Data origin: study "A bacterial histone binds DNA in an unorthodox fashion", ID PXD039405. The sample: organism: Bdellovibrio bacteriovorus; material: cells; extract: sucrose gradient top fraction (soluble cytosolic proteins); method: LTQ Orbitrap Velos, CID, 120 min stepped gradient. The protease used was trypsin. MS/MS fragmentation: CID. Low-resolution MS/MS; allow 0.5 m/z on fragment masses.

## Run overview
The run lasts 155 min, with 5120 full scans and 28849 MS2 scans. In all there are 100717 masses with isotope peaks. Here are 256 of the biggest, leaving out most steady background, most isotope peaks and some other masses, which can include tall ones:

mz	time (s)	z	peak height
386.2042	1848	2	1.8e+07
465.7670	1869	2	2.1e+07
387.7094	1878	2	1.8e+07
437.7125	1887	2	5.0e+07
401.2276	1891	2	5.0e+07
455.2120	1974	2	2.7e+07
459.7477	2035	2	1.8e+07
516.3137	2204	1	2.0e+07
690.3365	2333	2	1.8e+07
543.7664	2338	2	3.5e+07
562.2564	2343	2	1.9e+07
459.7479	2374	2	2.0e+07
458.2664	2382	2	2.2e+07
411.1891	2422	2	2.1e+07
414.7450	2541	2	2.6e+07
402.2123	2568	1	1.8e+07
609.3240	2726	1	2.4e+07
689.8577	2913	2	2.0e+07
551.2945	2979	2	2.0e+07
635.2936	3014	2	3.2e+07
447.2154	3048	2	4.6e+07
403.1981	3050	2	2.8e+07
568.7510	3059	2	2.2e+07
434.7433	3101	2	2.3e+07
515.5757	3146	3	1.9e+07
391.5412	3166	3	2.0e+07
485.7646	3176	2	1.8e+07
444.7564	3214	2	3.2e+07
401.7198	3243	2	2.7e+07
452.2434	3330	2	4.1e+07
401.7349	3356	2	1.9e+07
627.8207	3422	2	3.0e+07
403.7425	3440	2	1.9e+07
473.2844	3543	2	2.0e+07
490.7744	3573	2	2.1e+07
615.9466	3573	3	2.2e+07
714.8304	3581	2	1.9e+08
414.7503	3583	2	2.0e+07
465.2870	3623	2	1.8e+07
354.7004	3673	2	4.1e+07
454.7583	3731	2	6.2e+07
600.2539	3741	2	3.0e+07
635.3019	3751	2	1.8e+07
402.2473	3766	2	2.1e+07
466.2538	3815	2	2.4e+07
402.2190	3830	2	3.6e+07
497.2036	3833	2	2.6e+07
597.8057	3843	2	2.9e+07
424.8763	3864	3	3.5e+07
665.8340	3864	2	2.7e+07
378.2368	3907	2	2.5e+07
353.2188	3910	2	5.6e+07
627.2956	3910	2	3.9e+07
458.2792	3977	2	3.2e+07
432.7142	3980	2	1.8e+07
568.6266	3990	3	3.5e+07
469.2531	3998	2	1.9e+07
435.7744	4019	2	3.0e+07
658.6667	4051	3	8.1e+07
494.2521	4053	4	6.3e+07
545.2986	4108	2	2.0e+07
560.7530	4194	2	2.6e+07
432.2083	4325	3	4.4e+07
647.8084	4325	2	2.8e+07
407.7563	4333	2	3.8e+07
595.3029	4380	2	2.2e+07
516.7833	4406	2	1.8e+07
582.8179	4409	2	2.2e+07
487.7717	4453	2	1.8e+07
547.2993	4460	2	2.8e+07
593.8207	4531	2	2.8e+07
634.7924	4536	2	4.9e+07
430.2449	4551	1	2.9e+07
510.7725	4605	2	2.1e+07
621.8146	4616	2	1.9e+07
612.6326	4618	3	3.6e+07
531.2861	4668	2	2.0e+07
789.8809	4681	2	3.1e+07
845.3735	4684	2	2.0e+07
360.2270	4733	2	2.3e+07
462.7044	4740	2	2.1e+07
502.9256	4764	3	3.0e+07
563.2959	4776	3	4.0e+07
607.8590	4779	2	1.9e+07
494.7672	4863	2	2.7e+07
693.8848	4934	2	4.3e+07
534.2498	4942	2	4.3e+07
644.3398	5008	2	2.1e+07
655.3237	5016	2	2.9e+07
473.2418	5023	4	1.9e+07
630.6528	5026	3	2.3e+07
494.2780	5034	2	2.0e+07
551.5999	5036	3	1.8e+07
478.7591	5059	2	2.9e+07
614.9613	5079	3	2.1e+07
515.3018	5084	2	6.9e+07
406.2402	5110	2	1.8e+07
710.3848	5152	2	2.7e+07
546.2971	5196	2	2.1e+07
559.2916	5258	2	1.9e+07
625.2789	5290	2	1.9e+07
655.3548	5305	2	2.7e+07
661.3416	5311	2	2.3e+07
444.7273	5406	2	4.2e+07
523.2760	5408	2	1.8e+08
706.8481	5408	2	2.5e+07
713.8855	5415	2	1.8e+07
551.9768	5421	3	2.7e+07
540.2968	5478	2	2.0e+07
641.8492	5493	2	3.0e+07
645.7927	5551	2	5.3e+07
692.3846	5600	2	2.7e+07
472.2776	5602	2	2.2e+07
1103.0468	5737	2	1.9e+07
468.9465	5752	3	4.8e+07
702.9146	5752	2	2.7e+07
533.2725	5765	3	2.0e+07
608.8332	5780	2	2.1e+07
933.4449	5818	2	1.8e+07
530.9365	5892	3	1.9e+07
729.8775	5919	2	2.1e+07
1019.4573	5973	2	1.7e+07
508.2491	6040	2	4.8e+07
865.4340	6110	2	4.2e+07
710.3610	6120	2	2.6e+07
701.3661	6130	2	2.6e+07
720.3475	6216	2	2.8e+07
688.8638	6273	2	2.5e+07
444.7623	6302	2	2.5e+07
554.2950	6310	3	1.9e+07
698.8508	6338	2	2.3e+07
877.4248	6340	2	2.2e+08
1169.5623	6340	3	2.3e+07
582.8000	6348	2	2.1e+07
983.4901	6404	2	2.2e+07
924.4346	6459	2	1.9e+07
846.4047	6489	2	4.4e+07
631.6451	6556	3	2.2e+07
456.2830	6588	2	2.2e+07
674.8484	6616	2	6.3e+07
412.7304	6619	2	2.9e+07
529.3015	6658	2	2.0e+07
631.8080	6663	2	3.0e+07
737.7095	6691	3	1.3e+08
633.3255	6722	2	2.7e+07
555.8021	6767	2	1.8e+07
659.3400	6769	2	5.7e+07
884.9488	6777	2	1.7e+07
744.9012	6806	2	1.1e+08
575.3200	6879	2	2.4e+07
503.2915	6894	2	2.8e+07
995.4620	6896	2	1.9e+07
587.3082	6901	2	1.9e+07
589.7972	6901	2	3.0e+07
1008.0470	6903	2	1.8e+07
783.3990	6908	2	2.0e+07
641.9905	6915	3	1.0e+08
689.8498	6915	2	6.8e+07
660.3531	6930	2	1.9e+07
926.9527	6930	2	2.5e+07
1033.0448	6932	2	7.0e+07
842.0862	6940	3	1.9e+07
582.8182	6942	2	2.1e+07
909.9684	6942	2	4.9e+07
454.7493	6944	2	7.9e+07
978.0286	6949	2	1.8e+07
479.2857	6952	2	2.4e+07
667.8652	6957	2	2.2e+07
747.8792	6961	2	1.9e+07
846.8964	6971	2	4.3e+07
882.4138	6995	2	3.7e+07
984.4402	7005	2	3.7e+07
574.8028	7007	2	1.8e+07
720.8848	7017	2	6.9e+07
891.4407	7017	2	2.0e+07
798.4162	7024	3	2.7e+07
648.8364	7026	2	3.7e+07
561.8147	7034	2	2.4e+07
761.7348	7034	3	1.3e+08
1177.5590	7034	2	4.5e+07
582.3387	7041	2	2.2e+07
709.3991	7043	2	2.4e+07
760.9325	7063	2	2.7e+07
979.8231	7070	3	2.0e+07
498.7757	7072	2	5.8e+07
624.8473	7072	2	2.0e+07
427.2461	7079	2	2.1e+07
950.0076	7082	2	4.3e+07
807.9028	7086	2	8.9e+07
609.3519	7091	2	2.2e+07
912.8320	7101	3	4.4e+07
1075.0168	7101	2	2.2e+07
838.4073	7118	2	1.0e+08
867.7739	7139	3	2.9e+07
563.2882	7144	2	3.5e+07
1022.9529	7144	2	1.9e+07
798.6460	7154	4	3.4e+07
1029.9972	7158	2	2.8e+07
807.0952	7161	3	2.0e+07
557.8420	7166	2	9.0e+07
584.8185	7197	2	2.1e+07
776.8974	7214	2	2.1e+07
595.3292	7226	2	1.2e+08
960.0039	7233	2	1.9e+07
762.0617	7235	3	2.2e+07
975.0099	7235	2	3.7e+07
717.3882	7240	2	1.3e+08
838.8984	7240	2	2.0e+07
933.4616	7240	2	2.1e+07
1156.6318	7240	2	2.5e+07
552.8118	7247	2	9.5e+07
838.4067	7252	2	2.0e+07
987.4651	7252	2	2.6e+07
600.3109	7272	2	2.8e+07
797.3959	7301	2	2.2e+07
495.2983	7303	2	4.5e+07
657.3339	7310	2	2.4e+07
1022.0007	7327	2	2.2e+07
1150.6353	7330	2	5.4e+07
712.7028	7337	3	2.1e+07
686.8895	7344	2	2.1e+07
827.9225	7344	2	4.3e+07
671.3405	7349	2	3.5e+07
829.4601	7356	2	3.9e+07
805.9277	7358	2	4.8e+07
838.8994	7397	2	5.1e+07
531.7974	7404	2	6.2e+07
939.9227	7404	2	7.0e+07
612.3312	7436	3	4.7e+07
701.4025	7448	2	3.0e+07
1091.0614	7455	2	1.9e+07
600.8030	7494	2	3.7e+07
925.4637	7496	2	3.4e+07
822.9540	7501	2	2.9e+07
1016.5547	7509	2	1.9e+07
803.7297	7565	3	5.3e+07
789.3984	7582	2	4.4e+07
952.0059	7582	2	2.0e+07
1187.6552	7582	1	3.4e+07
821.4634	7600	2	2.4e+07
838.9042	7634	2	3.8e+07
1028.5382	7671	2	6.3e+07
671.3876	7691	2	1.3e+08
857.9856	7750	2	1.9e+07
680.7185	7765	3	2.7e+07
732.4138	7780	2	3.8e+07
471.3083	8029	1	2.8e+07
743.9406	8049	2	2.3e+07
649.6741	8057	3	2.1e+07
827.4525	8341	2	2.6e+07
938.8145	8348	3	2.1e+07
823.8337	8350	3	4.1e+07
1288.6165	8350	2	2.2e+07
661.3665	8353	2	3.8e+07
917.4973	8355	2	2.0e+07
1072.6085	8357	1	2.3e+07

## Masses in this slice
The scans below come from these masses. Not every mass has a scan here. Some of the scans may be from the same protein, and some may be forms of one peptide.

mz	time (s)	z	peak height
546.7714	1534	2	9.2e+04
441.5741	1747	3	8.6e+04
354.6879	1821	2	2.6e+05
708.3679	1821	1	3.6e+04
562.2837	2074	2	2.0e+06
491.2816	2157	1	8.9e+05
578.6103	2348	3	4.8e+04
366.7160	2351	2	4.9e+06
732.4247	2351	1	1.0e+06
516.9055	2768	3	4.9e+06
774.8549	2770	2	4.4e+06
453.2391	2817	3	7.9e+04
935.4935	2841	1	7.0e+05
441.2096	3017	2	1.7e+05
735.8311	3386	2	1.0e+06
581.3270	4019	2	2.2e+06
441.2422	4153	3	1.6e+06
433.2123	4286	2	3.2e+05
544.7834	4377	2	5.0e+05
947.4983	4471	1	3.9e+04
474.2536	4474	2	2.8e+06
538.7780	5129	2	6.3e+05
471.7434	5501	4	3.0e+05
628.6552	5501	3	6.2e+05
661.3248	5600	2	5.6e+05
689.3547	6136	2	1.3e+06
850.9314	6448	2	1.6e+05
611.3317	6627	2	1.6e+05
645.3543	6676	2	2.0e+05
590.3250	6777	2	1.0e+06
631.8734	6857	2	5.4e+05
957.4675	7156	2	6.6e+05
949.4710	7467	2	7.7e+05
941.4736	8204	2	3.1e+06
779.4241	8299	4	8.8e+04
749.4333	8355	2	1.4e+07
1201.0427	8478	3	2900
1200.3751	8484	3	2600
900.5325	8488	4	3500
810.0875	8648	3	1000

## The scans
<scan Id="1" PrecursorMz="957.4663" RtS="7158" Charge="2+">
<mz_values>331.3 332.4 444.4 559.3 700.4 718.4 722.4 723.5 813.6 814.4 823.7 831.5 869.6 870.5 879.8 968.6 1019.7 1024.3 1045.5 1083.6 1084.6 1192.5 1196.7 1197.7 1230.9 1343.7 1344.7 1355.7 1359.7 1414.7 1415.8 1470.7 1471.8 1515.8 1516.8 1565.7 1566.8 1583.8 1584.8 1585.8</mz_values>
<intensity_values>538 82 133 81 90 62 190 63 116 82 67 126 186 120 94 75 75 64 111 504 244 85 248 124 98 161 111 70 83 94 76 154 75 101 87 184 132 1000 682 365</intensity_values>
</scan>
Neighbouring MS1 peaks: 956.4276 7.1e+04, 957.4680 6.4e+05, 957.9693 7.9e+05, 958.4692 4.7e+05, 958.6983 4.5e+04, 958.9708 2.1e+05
Labelled peaks: 331.3: y3 +PSK, 444.4: y4 +I, 559.3: y5 +D, 722.4: y6 +Y, 869.6: y7 +M(+15.99), 968.6: y8 +V, 1083.6: y9 +D, 1196.7: y10 +L, 1343.7: y11 +M(+15.99), 1414.7: y12 +A, 1515.8: y13 +T, 879.8: y15²⁺ +LE, 718.4: b7, 831.5: b8 +L, 1045.5: b10 +DV, 1192.5: b11 +M(+15.99), 1355.7: b12 +Y, 1470.7: b13 +D, 1583.8: b14 +I, 700.4: b7-H2O, 813.6: b8-H2O, 1565.7: b14-H2O, 723.5: y6 M+1, 870.5: y7 M+1, 1084.6: y9 M+1, 1197.7: y10 M+1, 1344.7: y11 M+1, 1415.8: y12 M+1, 1471.8: b13 M+1, 1516.8: y13 M+1, 1566.8: b14-H2O M+1, 1584.8: b14 M+1
Candidate peptides:
  GVLETAM(+15.99)LDVM(+15.99)YDIPSK, probability 99%
Source protein: ATP-dependent Clp protease ATP-binding subunit ClpX (clpX, Q6MH12)

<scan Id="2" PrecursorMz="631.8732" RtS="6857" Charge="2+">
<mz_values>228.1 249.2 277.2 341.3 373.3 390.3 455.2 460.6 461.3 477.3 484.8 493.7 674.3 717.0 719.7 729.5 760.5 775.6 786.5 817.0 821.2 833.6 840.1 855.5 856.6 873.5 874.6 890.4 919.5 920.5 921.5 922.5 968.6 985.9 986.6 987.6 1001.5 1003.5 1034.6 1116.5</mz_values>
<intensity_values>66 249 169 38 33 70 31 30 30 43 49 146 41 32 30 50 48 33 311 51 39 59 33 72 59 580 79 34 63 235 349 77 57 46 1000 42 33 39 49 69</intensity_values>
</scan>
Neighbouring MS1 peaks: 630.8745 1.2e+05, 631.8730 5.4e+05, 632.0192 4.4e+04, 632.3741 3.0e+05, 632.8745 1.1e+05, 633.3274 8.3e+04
Labelled peaks: 373.3: y3 +LIK, 729.5: y6 +ENI, 786.5: y7 +G, 873.5: y8 +S, 986.6: y9 +L, 493.7: y9²⁺, 277.2: b2 +YI, 390.3: b3 +L, 477.3: b4 +S, 890.4: b8, 1003.5: b9 +L, 1116.5: b10 +I, 855.5: y8-H2O, 968.6: y9-H2O, 760.5: b7-NH3, 249.2: a2, 874.6: y8 M+1, 987.6: y9 M+1
Candidate peptides:
  YILSGENILIK, probability 99%
Source protein: Dihydroflavonol-4-reductase (dfrA, Q6MRE5)

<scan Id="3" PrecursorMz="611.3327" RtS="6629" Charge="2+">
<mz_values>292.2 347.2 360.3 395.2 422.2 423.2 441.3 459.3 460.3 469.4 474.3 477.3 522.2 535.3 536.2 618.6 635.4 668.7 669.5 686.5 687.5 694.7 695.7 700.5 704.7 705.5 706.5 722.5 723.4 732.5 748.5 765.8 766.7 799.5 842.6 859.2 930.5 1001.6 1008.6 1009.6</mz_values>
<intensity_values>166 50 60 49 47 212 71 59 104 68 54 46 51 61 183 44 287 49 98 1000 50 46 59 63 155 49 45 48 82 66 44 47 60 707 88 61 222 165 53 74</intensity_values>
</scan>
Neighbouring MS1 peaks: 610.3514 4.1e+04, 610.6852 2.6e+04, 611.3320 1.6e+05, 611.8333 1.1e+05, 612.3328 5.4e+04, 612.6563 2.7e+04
Labelled peaks: 686.5: y6, 799.5: y7 +I, 930.5: y8 +M, 1001.6: y9 +A, 292.2: b3 +GYA, 423.2: b4 +M, 536.2: b5 +I, 635.4: b6 +V, 732.5: b7 +P, 395.2: a4, 687.5: y6 M+1
Candidate peptides:
  GYAMIVPTLEK, probability 99%
Source protein: D-amino acid dehydrogenase (dadA, Q6MQY0)

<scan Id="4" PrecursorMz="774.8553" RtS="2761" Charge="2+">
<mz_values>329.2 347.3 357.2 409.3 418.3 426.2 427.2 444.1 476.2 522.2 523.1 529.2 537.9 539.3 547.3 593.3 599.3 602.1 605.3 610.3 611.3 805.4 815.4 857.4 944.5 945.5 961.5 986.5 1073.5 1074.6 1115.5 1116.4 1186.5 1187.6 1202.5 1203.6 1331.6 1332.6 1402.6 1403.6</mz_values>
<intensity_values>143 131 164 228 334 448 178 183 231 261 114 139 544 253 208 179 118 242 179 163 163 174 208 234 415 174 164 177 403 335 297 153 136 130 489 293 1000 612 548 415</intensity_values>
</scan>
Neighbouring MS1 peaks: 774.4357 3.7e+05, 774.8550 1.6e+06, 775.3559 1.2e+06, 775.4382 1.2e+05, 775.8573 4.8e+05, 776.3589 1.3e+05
Labelled peaks: 347.3: y3 +EAK, 476.2: y4 +E, 605.3: y5 +E, 805.4: y7 +AE, 961.5: y8 +R, 1074.6: y9 +I, 537.9: y9²⁺, 1203.6: y10 +E, 1332.6: y11 +E, 815.4: b7, 944.5: b8 +E, 1073.5: b9 +E, 1202.5: b10 +E, 1331.6: b11 +E, 1402.6: b12 +A, 329.2: y3-H2O, 1186.5: y10-NH3, 945.5: b8 M+1, 1403.6: b12 M+1
Candidate peptides:
  TDEEIRAEEEEAK, probability 99%
Source protein: ATP-dependent Clp protease ATP-binding subunit ClpX (clpX, Q6MH12)

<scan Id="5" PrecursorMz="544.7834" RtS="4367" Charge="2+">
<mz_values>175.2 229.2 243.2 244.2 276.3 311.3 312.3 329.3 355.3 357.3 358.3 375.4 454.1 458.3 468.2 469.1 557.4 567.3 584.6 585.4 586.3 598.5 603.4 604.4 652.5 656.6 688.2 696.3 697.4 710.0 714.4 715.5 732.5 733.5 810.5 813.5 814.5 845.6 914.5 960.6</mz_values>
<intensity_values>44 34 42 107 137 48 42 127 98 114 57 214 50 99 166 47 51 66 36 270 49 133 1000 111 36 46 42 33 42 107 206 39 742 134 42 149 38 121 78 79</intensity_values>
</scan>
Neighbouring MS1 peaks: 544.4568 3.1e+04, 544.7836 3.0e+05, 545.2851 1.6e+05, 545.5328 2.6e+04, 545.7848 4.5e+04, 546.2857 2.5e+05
Labelled peaks: 175.2: y1 +R, 276.3: y2 +T, 375.4: y3 +V, 603.4: y5 +VE, 732.5: y6 +E, 845.6: y7 +L, 960.6: y8 +D, 244.2: b3 +GAD, 357.3: b4 +L, 585.4: b6 +EV, 714.4: b7 +E, 813.5: b8 +V, 914.5: b9 +T, 468.2: b5-H2O, 567.3: b6-H2O, 696.3: b7-H2O, 329.3: a4, 458.3: a5, 557.4: a6, 469.1: b5-H2O M+1, 604.4: y5 M+1, 733.5: y6 M+1, 814.5: b8 M+1
Candidate peptides:
  GADLEVEVTR, probability 99%
Source protein: Putative membrane protein (yvqG, Q6MHB4)

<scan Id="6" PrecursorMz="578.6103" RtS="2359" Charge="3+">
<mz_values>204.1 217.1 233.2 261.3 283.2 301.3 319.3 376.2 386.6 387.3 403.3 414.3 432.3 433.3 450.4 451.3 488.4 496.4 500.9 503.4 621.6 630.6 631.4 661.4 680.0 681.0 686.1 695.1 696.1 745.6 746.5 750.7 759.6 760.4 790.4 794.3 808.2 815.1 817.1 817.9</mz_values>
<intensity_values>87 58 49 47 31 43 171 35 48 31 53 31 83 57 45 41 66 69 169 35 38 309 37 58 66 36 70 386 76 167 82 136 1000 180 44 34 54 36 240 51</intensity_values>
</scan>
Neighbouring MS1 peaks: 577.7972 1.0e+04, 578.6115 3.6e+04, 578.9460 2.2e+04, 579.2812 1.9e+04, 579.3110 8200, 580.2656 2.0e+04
Against scan 4, this peptide measures about 185.11 Da heavier. Moved by the same mass, divided by the ion's charge: that scan's y4 to 661.4 (y5 here), y5 to 790.4 (y6 here), y9²⁺ to 630.6 (y10²⁺ here).
Labelled peaks: 403.3: y3 +AK(+57.02)K, 661.4: y5 +EE, 790.4: y6 +E, 630.6: y10²⁺, 695.1: y11²⁺ +E, 759.6: y12²⁺ +E, 817.1: y13²⁺ +D, 217.1: b2 +TD, 750.7: y12-H2O²⁺
Candidate peptides:
  TDEEIRAEEEEAK(+57.02)K, probability 65%
Source protein: ATP-dependent Clp protease ATP-binding subunit ClpX (clpX, Q6MH12), if the peptide is right

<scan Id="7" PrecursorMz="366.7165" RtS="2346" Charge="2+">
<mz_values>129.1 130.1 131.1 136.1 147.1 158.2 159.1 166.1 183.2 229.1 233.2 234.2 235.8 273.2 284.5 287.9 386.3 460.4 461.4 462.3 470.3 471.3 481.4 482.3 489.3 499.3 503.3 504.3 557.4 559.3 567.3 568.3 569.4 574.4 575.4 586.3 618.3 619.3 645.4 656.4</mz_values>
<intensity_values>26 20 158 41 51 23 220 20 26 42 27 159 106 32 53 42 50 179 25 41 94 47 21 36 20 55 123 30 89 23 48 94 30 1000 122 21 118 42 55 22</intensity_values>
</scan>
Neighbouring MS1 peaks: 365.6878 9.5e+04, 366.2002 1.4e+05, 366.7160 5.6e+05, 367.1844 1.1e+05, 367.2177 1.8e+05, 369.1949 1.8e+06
Labelled peaks: 147.1: y1 +K, 234.2: y2 +S, 460.4: y4 +LL, 574.4: y5 +N, 645.4: y6 +A, 159.1: b2 +SA, 273.2: b3 +N, 386.3: b4 +L, 499.3: b5 +L, 586.3: b6 +S, 129.1: y1-H2O, 557.4: y5-NH3, 481.4: b5-H2O, 482.3: b5-NH3, 568.3: b6-H2O, 131.1: a2, 461.4: y4 M+1, 575.4: y5 M+1
Candidate peptides:
  SANLLSK, probability 99%
Source protein: ATP-dependent Clp protease ATP-binding subunit ClpX (clpX, Q6MH12)

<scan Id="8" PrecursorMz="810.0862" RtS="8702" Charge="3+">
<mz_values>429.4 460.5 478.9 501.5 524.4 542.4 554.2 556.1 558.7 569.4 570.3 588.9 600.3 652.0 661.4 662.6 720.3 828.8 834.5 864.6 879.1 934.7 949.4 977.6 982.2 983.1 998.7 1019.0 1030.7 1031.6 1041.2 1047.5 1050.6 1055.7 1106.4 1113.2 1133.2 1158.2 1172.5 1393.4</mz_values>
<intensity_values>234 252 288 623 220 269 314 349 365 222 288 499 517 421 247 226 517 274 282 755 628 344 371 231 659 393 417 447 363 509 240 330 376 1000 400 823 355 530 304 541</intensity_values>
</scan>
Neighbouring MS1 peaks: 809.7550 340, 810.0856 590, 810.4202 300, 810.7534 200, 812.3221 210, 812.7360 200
Labelled peaks: -
Candidate peptides: unidentified

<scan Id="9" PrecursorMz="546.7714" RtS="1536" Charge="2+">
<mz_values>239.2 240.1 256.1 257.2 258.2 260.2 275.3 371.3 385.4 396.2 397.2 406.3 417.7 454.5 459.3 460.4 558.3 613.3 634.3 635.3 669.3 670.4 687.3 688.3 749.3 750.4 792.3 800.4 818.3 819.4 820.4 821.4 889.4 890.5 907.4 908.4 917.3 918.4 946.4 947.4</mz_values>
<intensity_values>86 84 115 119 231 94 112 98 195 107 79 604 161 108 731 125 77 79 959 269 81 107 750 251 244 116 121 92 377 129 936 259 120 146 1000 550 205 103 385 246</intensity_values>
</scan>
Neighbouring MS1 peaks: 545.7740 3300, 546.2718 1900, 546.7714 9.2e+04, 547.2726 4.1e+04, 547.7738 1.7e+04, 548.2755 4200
Labelled peaks: 275.3: y2 +QK, 406.3: y3 +M, 634.3: y5 +VE, 749.3: y6 +D, 459.3: b4, 558.3: b5 +V, 687.3: b6 +E, 818.3: b7 +M, 946.4: b8 +Q, 257.2: y2-H2O, 258.2: y2-NH3, 669.3: b6-H2O, 670.4: b6-NH3, 800.4: b7-H2O, 460.4: b4 M+1, 635.3: y5 M+1, 688.3: b6 M+1, 750.4: y6 M+1, 819.4: b7 M+1
Candidate peptides:
  KTNDVEMQK, probability 99%
Source protein: a variant or close relative of ATP-dependent Clp protease ATP-binding subunit ClpX (clpX, Q6MH12)

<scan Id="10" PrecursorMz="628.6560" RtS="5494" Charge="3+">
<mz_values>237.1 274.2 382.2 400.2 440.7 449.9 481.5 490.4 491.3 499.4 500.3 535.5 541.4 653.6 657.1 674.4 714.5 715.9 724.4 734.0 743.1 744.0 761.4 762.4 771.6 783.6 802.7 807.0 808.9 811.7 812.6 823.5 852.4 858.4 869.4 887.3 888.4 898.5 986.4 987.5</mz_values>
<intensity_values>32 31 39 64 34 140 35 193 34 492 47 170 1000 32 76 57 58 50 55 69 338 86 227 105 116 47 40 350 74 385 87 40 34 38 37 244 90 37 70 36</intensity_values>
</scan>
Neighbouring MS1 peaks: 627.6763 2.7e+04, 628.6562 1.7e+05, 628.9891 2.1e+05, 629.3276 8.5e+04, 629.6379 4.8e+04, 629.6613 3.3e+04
Labelled peaks: 674.4: y6, 761.4: y7 +S, 898.5: y8 +H, 449.9: y8²⁺, 499.4: y9²⁺ +V, 657.1: y12²⁺ +VTD, 714.5: y13²⁺ +D, 743.1: y14²⁺ +G, 811.7: y15²⁺ +H, 541.4: y15³⁺, 400.2: b3 +YVH, 887.3: b8, 986.4: b9 +V, 490.4: y9-H2O²⁺, 535.5: y15-H2O³⁺, 382.2: b3-H2O, 762.4: y7 M+1, 888.4: b8 M+1, 987.5: b9 M+1
Candidate peptides:
  YVHGDVTDVHSLLEATK, probability 99%
Source protein: Dihydroflavonol-4-reductase (dfrA, Q6MRE5)

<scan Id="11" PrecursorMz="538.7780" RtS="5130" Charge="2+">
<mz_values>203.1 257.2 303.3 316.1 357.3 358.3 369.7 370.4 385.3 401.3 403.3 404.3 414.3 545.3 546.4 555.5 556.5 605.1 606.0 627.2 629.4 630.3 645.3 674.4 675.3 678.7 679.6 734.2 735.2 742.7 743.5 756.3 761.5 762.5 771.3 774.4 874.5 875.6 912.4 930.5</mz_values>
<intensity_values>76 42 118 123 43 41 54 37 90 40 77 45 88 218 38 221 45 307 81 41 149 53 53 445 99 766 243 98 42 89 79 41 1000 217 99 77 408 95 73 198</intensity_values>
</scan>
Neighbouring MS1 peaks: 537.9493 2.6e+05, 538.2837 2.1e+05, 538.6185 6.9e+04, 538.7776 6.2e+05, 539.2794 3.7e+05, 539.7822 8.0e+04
Labelled peaks: 303.3: y3 +GVK, 545.3: y5 +LE, 674.4: y6 +E, 761.5: y7 +S, 874.5: y8 +L, 203.1: b2 +SD, 316.1: b3 +L, 403.3: b4 +S, 645.3: b6 +EL, 774.4: b7 +E, 930.5: b9 +GV, 414.3: y4-H2O, 385.3: b4-H2O, 756.3: b7-H2O, 912.4: b9-H2O, 546.4: y5 M+1, 675.3: y6 M+1, 762.5: y7 M+1, 875.6: y8 M+1
Candidate peptides:
  SDLSELEGVK, probability 99%
Source protein: Dihydroflavonol-4-reductase (dfrA, Q6MRE5)

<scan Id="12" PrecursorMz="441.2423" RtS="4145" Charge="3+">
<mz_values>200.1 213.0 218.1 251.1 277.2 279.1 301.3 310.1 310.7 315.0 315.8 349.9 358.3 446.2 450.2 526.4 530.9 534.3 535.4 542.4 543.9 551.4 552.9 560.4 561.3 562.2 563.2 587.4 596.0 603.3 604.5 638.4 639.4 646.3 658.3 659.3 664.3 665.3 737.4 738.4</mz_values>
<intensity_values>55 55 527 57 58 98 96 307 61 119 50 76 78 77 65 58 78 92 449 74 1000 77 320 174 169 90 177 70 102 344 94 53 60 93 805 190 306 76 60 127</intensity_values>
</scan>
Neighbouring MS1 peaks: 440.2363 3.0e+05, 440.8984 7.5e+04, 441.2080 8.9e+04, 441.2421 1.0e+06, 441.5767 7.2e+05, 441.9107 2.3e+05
Labelled peaks: 218.1: y2 +AK, 446.2: y4 +LD, 561.3: y5 +D, 658.3: y6 +P, 563.2: b5, 664.3: b6 +T, 552.9: b10²⁺, 200.1: y2-H2O, 560.4: y10-H2O²⁺, 596.0: y11-H2O²⁺, 646.3: b6-H2O, 543.9: b10-H2O²⁺, 659.3: y6 M+1, 665.3: b6 M+1
Candidate peptides:
  LAHLQTPDLDAK, probability 99%
Source protein: Putative transcriptional regulator (Bd2155, Q6ML63)

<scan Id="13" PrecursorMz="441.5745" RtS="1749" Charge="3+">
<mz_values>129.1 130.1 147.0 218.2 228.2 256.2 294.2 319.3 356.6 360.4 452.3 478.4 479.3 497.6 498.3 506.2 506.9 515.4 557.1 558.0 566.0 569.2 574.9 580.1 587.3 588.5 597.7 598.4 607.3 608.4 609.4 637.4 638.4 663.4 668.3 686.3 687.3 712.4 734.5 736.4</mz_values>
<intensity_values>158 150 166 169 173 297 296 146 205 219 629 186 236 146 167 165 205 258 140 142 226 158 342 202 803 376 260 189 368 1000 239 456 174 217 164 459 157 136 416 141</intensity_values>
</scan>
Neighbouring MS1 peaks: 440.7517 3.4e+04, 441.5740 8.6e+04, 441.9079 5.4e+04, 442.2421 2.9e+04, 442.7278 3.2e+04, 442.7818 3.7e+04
Labelled peaks: 147.0: y1 +K, 452.3: y4 +GTF, 637.4: y5 +K(+57.02), 319.3: y5²⁺, 736.4: y6 +V, 587.3: b5, 686.3: b6 +V, 515.4: b9²⁺ +K(+57.02)GT, 129.1: y1-H2O, 498.3: b4-H2O, 569.2: b5-H2O, 668.3: b6-H2O, 506.2: b9-H2O²⁺, 294.2: y2 or b5²⁺, 638.4: y5 M+1, 687.3: b6 M+1
Candidate peptides:
  ERETAVK(+57.02)GTFK, probability 75%
Source protein: ATP-dependent Clp protease ATP-binding subunit ClpX (clpX, Q6MH12), if the peptide is right

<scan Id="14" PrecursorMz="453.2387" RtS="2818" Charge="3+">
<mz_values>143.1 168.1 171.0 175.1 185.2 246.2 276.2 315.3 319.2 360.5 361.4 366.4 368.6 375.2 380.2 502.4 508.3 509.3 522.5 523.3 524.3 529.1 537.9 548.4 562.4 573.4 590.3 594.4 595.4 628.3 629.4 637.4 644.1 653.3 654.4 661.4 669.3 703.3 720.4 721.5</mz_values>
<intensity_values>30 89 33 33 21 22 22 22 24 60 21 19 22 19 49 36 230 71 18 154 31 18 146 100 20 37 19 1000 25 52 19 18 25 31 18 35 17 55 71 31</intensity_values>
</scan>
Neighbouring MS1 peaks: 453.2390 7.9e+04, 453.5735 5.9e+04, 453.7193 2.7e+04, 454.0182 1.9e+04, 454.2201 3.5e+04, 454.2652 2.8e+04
Labelled peaks: 175.1: y1 +R, 523.3: y4 +YQG, 502.4: y8²⁺, 537.9: y9²⁺ +A, 594.4: y10²⁺ +L, 644.1: y11²⁺ +V, 171.0: b2 +AV, 143.1: a2, 524.3: y4 M+1
Candidate peptides:
  AVLAHM(+15.99)PVYQGR, probability 99%
Source protein: Putative transcriptional regulator (Bd2155, Q6ML63)

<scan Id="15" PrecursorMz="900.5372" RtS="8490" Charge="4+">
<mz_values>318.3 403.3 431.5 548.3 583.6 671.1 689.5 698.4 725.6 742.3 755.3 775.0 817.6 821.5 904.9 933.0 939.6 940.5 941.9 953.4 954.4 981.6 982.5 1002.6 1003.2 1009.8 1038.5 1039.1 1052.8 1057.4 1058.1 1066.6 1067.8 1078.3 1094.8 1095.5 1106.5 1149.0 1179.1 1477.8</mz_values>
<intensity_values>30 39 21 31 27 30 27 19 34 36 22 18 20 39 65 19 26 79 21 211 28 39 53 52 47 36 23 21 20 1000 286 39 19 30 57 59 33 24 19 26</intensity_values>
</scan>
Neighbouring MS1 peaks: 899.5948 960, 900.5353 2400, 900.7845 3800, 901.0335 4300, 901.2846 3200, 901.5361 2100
Labelled peaks: 725.6: y6, 1066.6: y9 +LLD, 1002.6: y18²⁺, 1057.4: y29³⁺, 318.3: b3 +FGL, 671.1: b12²⁺, 953.4: y8 or y17²⁺, 1067.8: y9 M+1
Candidate peptides:
  FGLIPEFIGRLPAIAVLAPLDEEALLDILVRPK, probability 90%
Source protein: ATP-dependent Clp protease ATP-binding subunit ClpX (clpX, Q6MH12)

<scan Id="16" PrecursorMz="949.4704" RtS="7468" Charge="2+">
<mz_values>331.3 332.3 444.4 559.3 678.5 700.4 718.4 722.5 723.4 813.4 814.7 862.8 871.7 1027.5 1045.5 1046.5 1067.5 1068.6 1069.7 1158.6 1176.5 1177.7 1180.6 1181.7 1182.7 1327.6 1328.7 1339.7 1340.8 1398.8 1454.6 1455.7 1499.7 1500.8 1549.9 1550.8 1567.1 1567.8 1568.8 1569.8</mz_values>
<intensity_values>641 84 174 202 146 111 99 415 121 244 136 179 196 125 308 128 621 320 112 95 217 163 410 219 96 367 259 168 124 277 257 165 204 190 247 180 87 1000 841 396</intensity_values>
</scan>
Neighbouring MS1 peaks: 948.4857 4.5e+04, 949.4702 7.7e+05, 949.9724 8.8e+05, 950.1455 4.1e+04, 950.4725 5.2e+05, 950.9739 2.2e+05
Compared with scan 1, this peptide measures about 15.99 Da lighter. The peaks in common include scan 1's b7, b10, y3, y4, y5 and y6. Moved by the same mass: scan 1's b11 to 1176.5, b12 to 1339.7, b13 to 1454.6, b14 to 1567.8, y9 to 1067.5.
Labelled peaks: 331.3: y3 +PSK, 444.4: y4 +I, 559.3: y5 +D, 722.5: y6 +Y, 1067.5: y9 +DVM, 1180.6: y10 +L, 1327.6: y11 +M(+15.99), 1398.8: y12 +A, 1499.7: y13 +T, 871.7: y15²⁺ +LE, 718.4: b7, 1045.5: b10 +LDV, 1176.5: b11 +M, 1339.7: b12 +Y, 1454.6: b13 +D, 1567.8: b14 +I, 700.4: b7-H2O, 813.4: b8-H2O, 1027.5: b10-H2O, 1158.6: b11-H2O, 723.4: y6 M+1, 1046.5: b10 M+1, 1068.6: y9 M+1, 1177.7: b11 M+1, 1181.7: y10 M+1, 1328.7: y11 M+1, 1340.8: b12 M+1, 1455.7: b13 M+1, 1500.8: y13 M+1, 1568.8: b14 M+1
Candidate peptides:
  GVLETAM(+15.99)LDVMYDIPSK, probability 99%
Source protein: ATP-dependent Clp protease ATP-binding subunit ClpX (clpX, Q6MH12)

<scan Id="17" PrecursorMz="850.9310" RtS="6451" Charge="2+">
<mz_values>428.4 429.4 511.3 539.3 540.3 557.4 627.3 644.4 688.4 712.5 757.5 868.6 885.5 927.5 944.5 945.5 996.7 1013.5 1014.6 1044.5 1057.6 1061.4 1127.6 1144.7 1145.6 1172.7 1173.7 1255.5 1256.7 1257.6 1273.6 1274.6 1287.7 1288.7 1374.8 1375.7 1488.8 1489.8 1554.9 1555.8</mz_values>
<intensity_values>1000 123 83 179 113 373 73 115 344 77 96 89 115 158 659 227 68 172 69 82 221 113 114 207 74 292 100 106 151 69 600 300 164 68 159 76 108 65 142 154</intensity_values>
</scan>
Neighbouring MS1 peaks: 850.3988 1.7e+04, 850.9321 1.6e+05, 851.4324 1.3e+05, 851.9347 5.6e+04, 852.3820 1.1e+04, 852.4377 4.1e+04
Labelled peaks: 428.4: y4, 557.4: y5 +E, 688.4: y6 +M, 944.5: y8 +QQ, 1057.6: y9 +I, 1172.7: y10 +D, 1287.7: y11 +D, 1374.8: y12 +S, 1488.8: y13 +N, 757.5: b7, 885.5: b8 +Q, 1013.5: b9 +Q, 1144.7: b10 +M, 1273.6: b11 +E, 1554.9: b14 +PAL, 539.3: y5-H2O, 927.5: y8-NH3, 511.3: b5-H2O, 627.3: b6-NH3, 868.6: b8-NH3, 996.7: b9-NH3, 1127.6: b10-NH3, 1256.7: b11-NH3, 644.4: b6 or y11²⁺, 429.4: y4 M+1, 945.5: y8 M+1, 1014.6: b9 M+1, 1145.6: b10 M+1, 1173.7: y10 M+1, 1257.6: b11-NH3 M+1, 1274.6: b11 M+1, 1288.7: y11 M+1, 1375.7: y12 M+1, 1489.8: y13 M+1, 1555.8: b14 M+1
Candidate peptides:
  VLNSDDIQQMEPALK, probability 99%
Source protein: D-amino acid dehydrogenase (dadA, Q6MQY0)

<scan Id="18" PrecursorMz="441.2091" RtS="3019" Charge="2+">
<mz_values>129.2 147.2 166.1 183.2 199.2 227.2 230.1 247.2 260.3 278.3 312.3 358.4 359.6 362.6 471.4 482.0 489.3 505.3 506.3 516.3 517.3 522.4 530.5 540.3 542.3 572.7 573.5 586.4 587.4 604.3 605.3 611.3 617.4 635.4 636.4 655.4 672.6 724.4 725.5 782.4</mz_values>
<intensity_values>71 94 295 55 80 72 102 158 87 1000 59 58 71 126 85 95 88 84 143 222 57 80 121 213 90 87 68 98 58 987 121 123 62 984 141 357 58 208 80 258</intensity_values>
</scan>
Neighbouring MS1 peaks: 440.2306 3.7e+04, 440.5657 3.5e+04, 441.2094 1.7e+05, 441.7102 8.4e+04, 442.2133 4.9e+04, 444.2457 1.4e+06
Labelled peaks: 147.2: y1 +K, 278.3: y2 +M, 506.3: y4 +LD, 635.4: y5 +E, 782.4: y6 +M(+15.99), 247.2: b2 +VM(+15.99), 489.3: b4 +EL, 604.3: b5 +D, 129.2: y1-H2O, 260.3: y2-H2O, 617.4: y5-H2O, 230.1: b2-NH3, 605.3: b5 M+1, 636.4: y5 M+1
Candidate peptides:
  VM(+15.99)ELDMK, probability 99%
Source protein: Putative membrane protein (yvqG, Q6MHB4)

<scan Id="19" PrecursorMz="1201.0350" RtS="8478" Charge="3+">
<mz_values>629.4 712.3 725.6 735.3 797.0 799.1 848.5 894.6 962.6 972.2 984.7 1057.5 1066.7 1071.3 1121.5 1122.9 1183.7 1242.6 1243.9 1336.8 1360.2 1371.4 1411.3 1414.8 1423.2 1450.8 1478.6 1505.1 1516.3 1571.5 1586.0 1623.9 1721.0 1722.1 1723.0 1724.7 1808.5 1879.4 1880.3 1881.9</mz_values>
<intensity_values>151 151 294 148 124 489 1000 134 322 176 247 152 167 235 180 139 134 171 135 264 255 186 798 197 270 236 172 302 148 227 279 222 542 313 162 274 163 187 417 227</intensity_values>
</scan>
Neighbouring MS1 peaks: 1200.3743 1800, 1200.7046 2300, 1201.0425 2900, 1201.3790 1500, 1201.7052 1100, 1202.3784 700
Labelled peaks: 725.6: y6, 1066.7: y9 +LLD, 1623.9: y14, 1721.0: y15 +P, 1243.9: b11, 848.5: b16²⁺, 1879.4: b18 +LA, 1371.4: b26-H2O²⁺, 629.4: a6, 1722.1: y15 M+1
Candidate peptides:
  FGLIPEFIGRLPAIAVLAPLDEEALLDILVRPK isolated at M+2, probability 55%
Source protein: ATP-dependent Clp protease ATP-binding subunit ClpX (clpX, Q6MH12), if the peptide is right

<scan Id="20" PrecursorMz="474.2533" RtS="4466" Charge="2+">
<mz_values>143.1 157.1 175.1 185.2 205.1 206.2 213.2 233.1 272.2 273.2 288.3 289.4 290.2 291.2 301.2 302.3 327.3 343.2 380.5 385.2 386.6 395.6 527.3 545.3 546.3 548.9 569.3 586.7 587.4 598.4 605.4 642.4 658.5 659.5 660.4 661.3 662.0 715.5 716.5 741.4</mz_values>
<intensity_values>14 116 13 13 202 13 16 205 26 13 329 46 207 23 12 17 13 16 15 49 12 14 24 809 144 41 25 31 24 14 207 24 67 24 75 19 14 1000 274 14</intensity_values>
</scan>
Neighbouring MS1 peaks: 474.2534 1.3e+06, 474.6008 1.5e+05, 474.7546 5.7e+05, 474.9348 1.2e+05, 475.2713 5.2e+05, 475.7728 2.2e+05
Labelled peaks: 175.1: y1 +R, 288.3: y2 +I, 545.3: y5 +AAD, 658.5: y6 +I, 715.5: y7 +G, 233.1: b2 +TM, 290.2: b3 +G, 660.4: b7, 157.1: y1-H2O, 272.2: b3-H2O, 642.4: b7-H2O, 205.1: a2, 546.3: y5 M+1, 659.5: y6 M+1, 661.3: b7 M+1, 716.5: y7 M+1
Candidate peptides:
  TMGIAADIR, probability 99%
Source protein: ATP-dependent Clp protease ATP-binding subunit ClpX (clpX, Q6MH12)

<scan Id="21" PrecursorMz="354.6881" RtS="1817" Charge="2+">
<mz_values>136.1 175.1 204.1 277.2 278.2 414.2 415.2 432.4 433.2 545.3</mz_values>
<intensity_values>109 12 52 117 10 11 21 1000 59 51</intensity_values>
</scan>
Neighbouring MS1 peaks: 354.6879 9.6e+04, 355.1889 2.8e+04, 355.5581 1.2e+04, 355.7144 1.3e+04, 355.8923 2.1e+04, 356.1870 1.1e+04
Labelled peaks: 204.1: y2 +GK, 432.4: y6, 545.3: y7 +I, 277.2: b2 +YI, 415.2: y6-NH3
Candidate peptides:
  YIGGGGGK, probability 90%
Source protein: Biotin-requiring enzyme (LMANV2_590009, A0AAQ1P129, Leptospira interrogans)

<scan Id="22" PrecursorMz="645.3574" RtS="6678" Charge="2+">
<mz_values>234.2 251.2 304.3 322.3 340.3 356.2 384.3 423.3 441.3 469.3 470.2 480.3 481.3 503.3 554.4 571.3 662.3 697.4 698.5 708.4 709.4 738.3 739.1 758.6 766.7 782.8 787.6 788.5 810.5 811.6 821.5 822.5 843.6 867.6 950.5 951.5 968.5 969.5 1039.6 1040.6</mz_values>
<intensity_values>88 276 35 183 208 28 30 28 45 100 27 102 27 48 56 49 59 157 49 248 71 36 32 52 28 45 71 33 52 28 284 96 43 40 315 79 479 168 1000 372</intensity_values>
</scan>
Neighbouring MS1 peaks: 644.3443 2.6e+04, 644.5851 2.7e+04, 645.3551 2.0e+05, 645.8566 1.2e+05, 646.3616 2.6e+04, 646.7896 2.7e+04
Labelled peaks: 423.3: y3 +FTR, 480.3: y4 +G, 708.4: y6 +DI, 821.5: y7 +I, 968.5: y8 +F, 1039.6: y9 +A, 251.2: b2 +IH, 322.3: b3 +A, 469.3: b4 +F, 697.4: b6 +ID, 810.5: b7 +I, 867.6: b8 +G, 950.5: y8-H2O, 234.2: b2-NH3, 304.3: b3-H2O, 340.3: b6-H2O²⁺, 441.3: a4, 554.4: a5, 470.2: b4 M+1, 481.3: y4 M+1, 698.5: b6 M+1, 709.4: y6 M+1, 811.6: b7 M+1, 822.5: y7 M+1, 969.5: y8 M+1, 1040.6: y9 M+1
Candidate peptides:
  IHAFIDIGFTR, probability 99%
Source protein: Putative transcriptional regulator (Bd2155, Q6ML63)

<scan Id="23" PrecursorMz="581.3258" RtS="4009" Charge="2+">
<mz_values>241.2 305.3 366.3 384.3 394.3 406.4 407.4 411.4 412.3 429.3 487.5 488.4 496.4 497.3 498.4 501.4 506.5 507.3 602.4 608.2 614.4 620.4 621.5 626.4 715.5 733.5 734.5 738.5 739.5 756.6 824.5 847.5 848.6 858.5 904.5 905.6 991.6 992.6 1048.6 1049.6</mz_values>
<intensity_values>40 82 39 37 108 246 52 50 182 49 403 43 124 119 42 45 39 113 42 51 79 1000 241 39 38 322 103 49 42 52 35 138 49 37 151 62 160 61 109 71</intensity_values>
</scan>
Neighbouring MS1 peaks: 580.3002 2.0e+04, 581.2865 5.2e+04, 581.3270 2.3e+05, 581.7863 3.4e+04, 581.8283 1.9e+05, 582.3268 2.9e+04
Labelled peaks: 305.3: y3 +GTK, 406.4: y4 +T, 620.4: y6 +TI, 733.5: y7 +I, 847.5: y8 +N, 904.5: y9 +G, 991.6: y10 +S, 496.4: y10²⁺, 1048.6: y11 +G, 429.3: b5, 756.6: b8 +ITI, 501.4: y5-H2O, 602.4: y6-H2O, 715.5: y7-H2O, 487.5: y10-H2O²⁺, 241.2: b3-NH3, 412.3: b5-NH3, 626.4: b7-NH3, 738.5: b8-H2O, 407.4: y4 M+1, 621.5: y6 M+1, 734.5: y7 M+1, 848.6: y8 M+1, 905.6: y9 M+1, 992.6: y10 M+1, 1049.6: y11 M+1
Candidate peptides:
  LGSGNITITGTK, probability 99%
Source protein: Putative membrane protein (yvqG, Q6MHB4)

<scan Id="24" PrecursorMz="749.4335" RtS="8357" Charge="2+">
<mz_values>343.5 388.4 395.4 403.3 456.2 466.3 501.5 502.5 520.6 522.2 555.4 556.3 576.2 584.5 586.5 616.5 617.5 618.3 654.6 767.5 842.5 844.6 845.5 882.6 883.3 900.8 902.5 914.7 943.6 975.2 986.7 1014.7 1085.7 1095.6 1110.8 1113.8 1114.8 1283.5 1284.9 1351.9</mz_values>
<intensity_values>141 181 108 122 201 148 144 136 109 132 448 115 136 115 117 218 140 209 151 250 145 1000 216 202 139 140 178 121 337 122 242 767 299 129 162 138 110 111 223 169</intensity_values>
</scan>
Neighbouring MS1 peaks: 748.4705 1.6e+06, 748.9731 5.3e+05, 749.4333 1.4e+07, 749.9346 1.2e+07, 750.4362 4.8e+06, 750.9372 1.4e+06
Labelled peaks: 388.4: y3 +LQK, 501.5: y4 +L, 616.5: y5 +D, 844.6: y7 +ID, 943.6: y8 +V, 1014.7: y9 +A, 1085.7: y10 +A, 555.4: b6, 654.6: b7 +V, 767.5: b8 +I, 882.6: b9 +D, 1110.8: b11 +DL, 395.4: b4-H2O, 466.3: b5-H2O, 1351.9: b13 or y13-NH3, 556.3: b6 M+1, 845.5: y7 M+1
Candidate peptides:
  EAIVAAVIDDLLQK, probability 99%
Source protein: Putative transcriptional regulator (Bd2155, Q6ML63)

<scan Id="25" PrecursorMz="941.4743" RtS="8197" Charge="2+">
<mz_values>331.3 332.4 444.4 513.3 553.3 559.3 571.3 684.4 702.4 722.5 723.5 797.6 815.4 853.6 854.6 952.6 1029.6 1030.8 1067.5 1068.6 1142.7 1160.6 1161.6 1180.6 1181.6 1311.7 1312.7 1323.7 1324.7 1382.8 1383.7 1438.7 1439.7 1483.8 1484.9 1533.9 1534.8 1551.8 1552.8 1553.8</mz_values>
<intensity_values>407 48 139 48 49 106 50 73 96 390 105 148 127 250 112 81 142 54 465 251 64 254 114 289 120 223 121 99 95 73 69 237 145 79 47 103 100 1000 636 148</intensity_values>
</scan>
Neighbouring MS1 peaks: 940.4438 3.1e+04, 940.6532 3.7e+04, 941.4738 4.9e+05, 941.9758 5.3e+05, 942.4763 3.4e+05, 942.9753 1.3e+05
Against scan 16, the neutral mass is about 15.99 Da lighter. The peaks in common include scan 16's y3, y4, y5, y6, y9 and y10. Shifted by that mass: that scan's b7 to 702.4, b10 to 1029.6, b11 to 1160.6, b12 to 1323.7, b13 to 1438.7.
Labelled peaks: 331.3: y3 +PSK, 444.4: y4 +I, 559.3: y5 +D, 722.5: y6 +Y, 853.6: y7 +M, 952.6: y8 +V, 1067.5: y9 +D, 1180.6: y10 +L, 1311.7: y11 +M, 1382.8: y12 +A, 1483.8: y13 +T, 571.3: b6, 702.4: b7 +M, 815.4: b8 +L, 1029.6: b10 +DV, 1160.6: b11 +M, 1323.7: b12 +Y, 1438.7: b13 +D, 1551.8: b14 +I, 553.3: b6-H2O, 684.4: b7-H2O, 797.6: b8-H2O, 1142.7: b11-H2O, 1533.9: b14-H2O, 723.5: y6 M+1, 854.6: y7 M+1, 1030.8: b10 M+1, 1068.6: y9 M+1, 1161.6: b11 M+1, 1181.6: y10 M+1, 1312.7: y11 M+1, 1324.7: b12 M+1, 1383.7: y12 M+1, 1439.7: b13 M+1, 1484.9: y13 M+1, 1534.8: b14-H2O M+1, 1552.8: b14 M+1
Candidate peptides:
  GVLETAMLDVMYDIPSK, probability 99%
Source protein: ATP-dependent Clp protease ATP-binding subunit ClpX (clpX, Q6MH12)

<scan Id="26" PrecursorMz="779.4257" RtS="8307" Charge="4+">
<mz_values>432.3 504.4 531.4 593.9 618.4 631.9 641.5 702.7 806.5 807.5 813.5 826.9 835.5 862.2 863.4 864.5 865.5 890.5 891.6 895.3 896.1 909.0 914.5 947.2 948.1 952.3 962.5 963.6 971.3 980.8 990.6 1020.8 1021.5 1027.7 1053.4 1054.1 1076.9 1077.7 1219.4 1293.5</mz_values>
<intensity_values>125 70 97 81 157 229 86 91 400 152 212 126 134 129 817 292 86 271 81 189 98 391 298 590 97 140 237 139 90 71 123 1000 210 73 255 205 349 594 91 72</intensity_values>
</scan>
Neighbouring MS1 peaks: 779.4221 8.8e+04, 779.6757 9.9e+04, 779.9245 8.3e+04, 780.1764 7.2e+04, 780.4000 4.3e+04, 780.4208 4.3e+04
Labelled peaks: 432.3: y4, 531.4: y5 +V, 806.5: y8 +GAF, 863.4: y9 +G, 962.5: y10 +V, 1054.1: y20²⁺, 895.3: b7, 618.4: b10²⁺ +IQV, 890.5: b15²⁺, 947.2: b16²⁺ +L, 631.9: b16³⁺, 1020.8: b17²⁺ +F, 1076.9: b18²⁺ +I, 1219.4: b22²⁺, 862.2: b23³⁺ +F, 914.5: b25³⁺ +VG, 980.8: y19-H2O²⁺, 807.5: y8 M+1, 864.5: y9 M+1, 963.6: y10 M+1
Candidate peptides:
  KHPQQEFIQVDTTNILFIVGGAFVGLDK, probability 99%
Source protein: ATP-dependent Clp protease ATP-binding subunit ClpX (clpX, Q6MH12)

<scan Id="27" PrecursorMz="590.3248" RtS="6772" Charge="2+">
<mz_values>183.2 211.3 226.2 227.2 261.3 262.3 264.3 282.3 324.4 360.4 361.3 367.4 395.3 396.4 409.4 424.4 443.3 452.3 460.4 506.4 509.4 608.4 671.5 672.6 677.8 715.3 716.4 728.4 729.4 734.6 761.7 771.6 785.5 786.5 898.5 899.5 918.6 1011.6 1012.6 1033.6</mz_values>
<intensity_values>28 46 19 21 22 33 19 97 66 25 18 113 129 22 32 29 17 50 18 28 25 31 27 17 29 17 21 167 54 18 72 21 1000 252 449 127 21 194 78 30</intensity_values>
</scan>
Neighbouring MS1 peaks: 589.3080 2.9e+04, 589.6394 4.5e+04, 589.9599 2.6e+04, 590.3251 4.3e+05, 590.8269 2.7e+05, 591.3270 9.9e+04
Labelled peaks: 262.3: y2 +DK, 409.4: y3 +F, 671.5: y5 +VY, 728.4: y6 +G, 785.5: y7 +G, 898.5: y8 +L, 1011.6: y9 +L, 506.4: y9²⁺, 282.3: b3 +APL, 395.3: b4 +L, 452.3: b5 +G, 509.4: b6 +G, 608.4: b7 +V, 771.6: b8 +Y, 918.6: b9 +F, 1033.6: b10 +D, 264.3: b3-H2O, 367.4: a4, 424.4: a5, 396.4: b4 M+1, 729.4: y6 M+1, 786.5: y7 M+1, 899.5: y8 M+1, 1012.6: y9 M+1
Candidate peptides:
  APLLGGVYFDK, probability 99%
Source protein: D-amino acid dehydrogenase (dadA, Q6MQY0)

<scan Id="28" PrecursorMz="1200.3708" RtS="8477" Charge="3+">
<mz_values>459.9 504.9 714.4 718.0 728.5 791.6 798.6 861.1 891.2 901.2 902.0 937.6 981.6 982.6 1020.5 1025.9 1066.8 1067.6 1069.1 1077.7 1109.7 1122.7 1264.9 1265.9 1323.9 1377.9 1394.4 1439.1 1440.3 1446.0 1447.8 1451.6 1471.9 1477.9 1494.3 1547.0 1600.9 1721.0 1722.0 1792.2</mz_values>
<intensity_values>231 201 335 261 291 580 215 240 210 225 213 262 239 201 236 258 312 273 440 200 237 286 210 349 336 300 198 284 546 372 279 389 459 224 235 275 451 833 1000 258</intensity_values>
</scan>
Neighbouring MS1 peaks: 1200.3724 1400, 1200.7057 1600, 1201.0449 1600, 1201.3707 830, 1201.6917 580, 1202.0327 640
Labelled peaks: 1066.8: y9, 1721.0: y15, 861.1: y15²⁺, 1792.2: y16 +A, 1471.9: y27²⁺, 981.6: y27³⁺, 798.6: b15²⁺, 1323.9: b25²⁺, 1494.3: b28²⁺ +LDI, 1600.9: b30²⁺ +LV, 1377.9: y12-H2O, 1722.0: y15 M+1
Candidate peptides:
  FGLIPEFIGRLPAIAVLAPLDEEALLDILVRPK, probability 90%
Source protein: ATP-dependent Clp protease ATP-binding subunit ClpX (clpX, Q6MH12)

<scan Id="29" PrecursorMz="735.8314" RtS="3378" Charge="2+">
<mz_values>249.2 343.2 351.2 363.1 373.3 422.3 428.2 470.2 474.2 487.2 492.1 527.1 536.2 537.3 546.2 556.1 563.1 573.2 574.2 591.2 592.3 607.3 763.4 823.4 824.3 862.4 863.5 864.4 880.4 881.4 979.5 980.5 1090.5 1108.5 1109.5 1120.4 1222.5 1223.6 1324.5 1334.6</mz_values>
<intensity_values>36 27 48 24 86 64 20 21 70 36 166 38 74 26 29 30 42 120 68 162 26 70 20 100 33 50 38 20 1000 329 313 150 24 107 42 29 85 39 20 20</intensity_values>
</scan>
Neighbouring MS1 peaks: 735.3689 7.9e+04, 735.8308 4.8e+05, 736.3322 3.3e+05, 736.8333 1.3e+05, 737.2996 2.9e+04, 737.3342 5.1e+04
Labelled peaks: 351.2: y3 +GFK, 422.3: y4 +A, 536.2: y5 +N, 607.3: y6 +A, 823.4: y8 +DT, 880.4: y9 +G, 979.5: y10 +V, 1108.5: y11 +E, 1222.5: y12 +N, 249.2: b2 +M(+15.99)T, 363.1: b3 +N, 492.1: b4 +E, 591.2: b5 +V, 763.4: b7 +GD, 864.4: b8 +T, 1120.4: b11 +ANA, 1324.5: b13 +GF, 862.4: y9-H2O, 1090.5: y11-H2O, 474.2: b4-H2O, 573.2: b5-H2O, 563.1: a5, 537.3: y5 M+1, 592.3: b5 M+1, 824.3: y8 M+1, 881.4: y9 M+1, 980.5: y10 M+1, 1109.5: y11 M+1, 1223.6: y12 M+1
Candidate peptides:
  M(+15.99)TNEVGDTANAGFK, probability 99%
Source protein: Putative membrane protein (yvqG, Q6MHB4)

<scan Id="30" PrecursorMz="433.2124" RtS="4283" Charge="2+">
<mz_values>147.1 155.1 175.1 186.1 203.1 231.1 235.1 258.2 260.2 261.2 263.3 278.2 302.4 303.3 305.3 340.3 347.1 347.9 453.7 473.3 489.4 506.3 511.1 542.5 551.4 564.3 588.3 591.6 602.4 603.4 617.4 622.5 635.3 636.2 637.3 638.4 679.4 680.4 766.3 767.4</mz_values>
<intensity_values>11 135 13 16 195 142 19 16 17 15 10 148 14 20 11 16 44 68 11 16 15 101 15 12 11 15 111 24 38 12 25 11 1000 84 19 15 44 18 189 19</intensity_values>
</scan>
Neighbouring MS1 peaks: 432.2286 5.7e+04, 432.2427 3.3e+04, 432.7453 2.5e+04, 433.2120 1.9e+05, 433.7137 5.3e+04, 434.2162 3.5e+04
Compared with scan 18, the neutral mass is about 15.99 Da lighter. Shared peaks include scan 18's y2, y4 and y5. Shifted by that mass: that scan's b2 to 231.1, b5 to 588.3, y6 to 766.3.
Labelled peaks: 278.2: y2 +MK, 506.3: y4 +LD, 635.3: y5 +E, 766.3: y6 +M, 231.1: b2 +VM, 588.3: b5 +ELD, 617.4: y5-H2O, 203.1: a2, 636.2: y5 M+1, 767.4: y6 M+1
Candidate peptides:
  VMELDMK, probability 99%
Source protein: Putative membrane protein (yvqG, Q6MHB4)

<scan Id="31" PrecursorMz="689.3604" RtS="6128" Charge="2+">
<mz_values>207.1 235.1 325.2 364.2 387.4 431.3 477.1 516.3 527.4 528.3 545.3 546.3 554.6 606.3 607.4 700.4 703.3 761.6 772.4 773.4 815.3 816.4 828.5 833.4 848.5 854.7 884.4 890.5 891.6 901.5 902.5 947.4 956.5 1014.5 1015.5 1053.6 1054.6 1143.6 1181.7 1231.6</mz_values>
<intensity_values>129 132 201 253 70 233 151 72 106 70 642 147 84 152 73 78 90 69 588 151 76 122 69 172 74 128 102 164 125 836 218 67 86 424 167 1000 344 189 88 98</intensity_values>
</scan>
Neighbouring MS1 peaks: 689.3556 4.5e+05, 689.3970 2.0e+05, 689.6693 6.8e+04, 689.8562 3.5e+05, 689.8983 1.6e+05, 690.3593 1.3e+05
Labelled peaks: 431.3: y4, 545.3: y5 +N, 772.4: y7 +NL, 901.5: y8 +E, 1014.5: y9 +I, 1143.6: y10 +E, 235.1: b2 +SF, 364.2: b3 +E, 606.3: b5 +IE, 833.4: b7 +NL, 947.4: b8 +N, 1231.6: b11 +GNI, 884.4: y8-NH3, 703.3: b6-NH3, 815.3: b7-H2O, 816.4: b7-NH3, 207.1: a2, 546.3: y5 M+1, 607.4: b5 M+1, 773.4: y7 M+1, 902.5: y8 M+1, 1015.5: y9 M+1
Candidate peptides:
  SFEIENLNGNIK, probability 90%
Source protein: Putative membrane protein (yvqG, Q6MHB4)

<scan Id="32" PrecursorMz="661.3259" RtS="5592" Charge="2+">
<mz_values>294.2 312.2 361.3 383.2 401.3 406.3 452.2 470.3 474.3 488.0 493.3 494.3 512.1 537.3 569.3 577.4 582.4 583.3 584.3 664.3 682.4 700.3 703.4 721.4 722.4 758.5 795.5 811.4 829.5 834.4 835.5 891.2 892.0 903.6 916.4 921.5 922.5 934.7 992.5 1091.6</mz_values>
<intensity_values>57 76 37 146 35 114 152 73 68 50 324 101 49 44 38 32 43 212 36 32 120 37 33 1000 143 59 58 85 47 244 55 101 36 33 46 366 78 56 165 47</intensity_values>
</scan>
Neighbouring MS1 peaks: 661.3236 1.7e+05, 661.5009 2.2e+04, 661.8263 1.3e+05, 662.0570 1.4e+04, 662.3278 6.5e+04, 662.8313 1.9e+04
Labelled peaks: 406.3: y3 +C(+57.02)AR, 493.3: y4 +S, 721.4: y6 +VE, 361.3: y6²⁺, 834.4: y7 +I, 921.5: y8 +S, 992.5: y9 +A, 1091.6: y10 +V, 401.3: b4, 700.3: b7 +SIV, 829.5: b8 +E, 916.4: b9 +S, 703.4: y6-H2O, 903.6: y8-H2O, 452.2: y8-H2O²⁺, 537.3: y10-H2O²⁺, 312.2: b3-H2O, 383.2: b4-H2O, 470.3: b5-H2O, 583.3: b6-H2O, 682.4: b7-H2O, 811.4: b8-H2O, 494.3: y4 M+1, 584.3: b6-H2O M+1, 722.4: y6 M+1, 835.5: y7 M+1, 922.5: y8 M+1
Candidate peptides:
  ETVASIVESC(+57.02)AR, probability 99%
Source protein: Putative transcriptional regulator (Bd2155, Q6ML63)

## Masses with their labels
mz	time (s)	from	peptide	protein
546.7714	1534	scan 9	KTNDVEMQK	a variant or close relative of clpX
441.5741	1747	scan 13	ERETAVK(+57.02)GTFK (uncertain)	clpX, if the peptide is right
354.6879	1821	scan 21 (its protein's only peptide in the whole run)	YIGGGGGK	Biotin-requiring enzyme (A0AAQ1P129) (rests on one peptide)
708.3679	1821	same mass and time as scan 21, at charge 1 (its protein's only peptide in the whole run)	YIGGGGGK	Biotin-requiring enzyme (A0AAQ1P129) (rests on one peptide)
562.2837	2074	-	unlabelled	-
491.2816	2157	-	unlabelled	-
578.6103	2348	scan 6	TDEEIRAEEEEAK(+57.02)K (uncertain)	clpX, if the peptide is right
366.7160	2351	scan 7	SANLLSK	clpX
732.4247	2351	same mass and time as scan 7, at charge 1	SANLLSK	clpX
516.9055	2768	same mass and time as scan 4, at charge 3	TDEEIRAEEEEAK	clpX
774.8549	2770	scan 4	TDEEIRAEEEEAK	clpX
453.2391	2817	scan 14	AVLAHM(+15.99)PVYQGR	Putative transcriptional regulator (Q6ML63)
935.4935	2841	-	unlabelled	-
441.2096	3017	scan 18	VM(+15.99)ELDMK	yvqG
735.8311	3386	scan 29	M(+15.99)TNEVGDTANAGFK	yvqG
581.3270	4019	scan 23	LGSGNITITGTK	yvqG
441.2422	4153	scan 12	LAHLQTPDLDAK	Putative transcriptional regulator (Q6ML63)
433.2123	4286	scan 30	VMELDMK	yvqG
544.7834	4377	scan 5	GADLEVEVTR	yvqG
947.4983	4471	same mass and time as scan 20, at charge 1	TMGIAADIR	clpX
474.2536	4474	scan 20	TMGIAADIR	clpX
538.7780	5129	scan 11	SDLSELEGVK	dfrA
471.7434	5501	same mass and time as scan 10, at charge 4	YVHGDVTDVHSLLEATK	dfrA
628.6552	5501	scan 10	YVHGDVTDVHSLLEATK	dfrA
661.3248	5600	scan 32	ETVASIVESC(+57.02)AR	Putative transcriptional regulator (Q6ML63)
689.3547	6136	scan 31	SFEIENLNGNIK	yvqG
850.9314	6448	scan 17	VLNSDDIQQMEPALK	dadA
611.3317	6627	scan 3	GYAMIVPTLEK	dadA
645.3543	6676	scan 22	IHAFIDIGFTR	Putative transcriptional regulator (Q6ML63)
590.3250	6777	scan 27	APLLGGVYFDK	dadA
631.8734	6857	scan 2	YILSGENILIK	dfrA
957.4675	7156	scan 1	GVLETAM(+15.99)LDVM(+15.99)YDIPSK	clpX
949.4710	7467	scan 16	GVLETAM(+15.99)LDVMYDIPSK	clpX
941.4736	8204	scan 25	GVLETAMLDVMYDIPSK	clpX
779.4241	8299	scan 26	KHPQQEFIQVDTTNILFIVGGAFVGLDK	clpX
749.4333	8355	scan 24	EAIVAAVIDDLLQK	Putative transcriptional regulator (Q6ML63)
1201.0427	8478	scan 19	FGLIPEFIGRLPAIAVLAPLDEEALLDILVRPK isolated at M+2 (uncertain)	clpX, if the peptide is right
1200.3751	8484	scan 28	FGLIPEFIGRLPAIAVLAPLDEEALLDILVRPK	clpX
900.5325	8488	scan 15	FGLIPEFIGRLPAIAVLAPLDEEALLDILVRPK	clpX
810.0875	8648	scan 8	unlabelled	-

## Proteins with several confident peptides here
- Scans 1, 4, 7, 9, 15, 16, 20, 25, 26 and 28: 7 peptides of ATP-dependent Clp protease ATP-binding subunit ClpX (clpX, Q6MH12) or of its close relatives. Scans 6, 13 and 19 may belong here too.
- Scans 2, 10 and 11: 3 peptides of Dihydroflavonol-4-reductase (dfrA, Q6MRE5). These scans cover residues 36-45, 48-64 and 228-238 of its 330 residues.
- Scans 3, 17 and 27: 3 peptides of D-amino acid dehydrogenase (dadA, Q6MQY0). These scans cover residues 169-194 and 275-285 of its 415 residues.
- Scans 5, 18, 23, 29, 30 and 31: 5 peptides of Putative membrane protein (yvqG, Q6MHB4). These scans cover residues 38-49, 79-88, 108-126 and 217-230 of its 246 residues.
- Scans 12, 14, 22, 24 and 32: 5 peptides of Putative transcriptional regulator (Bd2155, Q6ML63). These scans cover residues 27-38, 72-85, 94-116 and 150-161 of its 208 residues.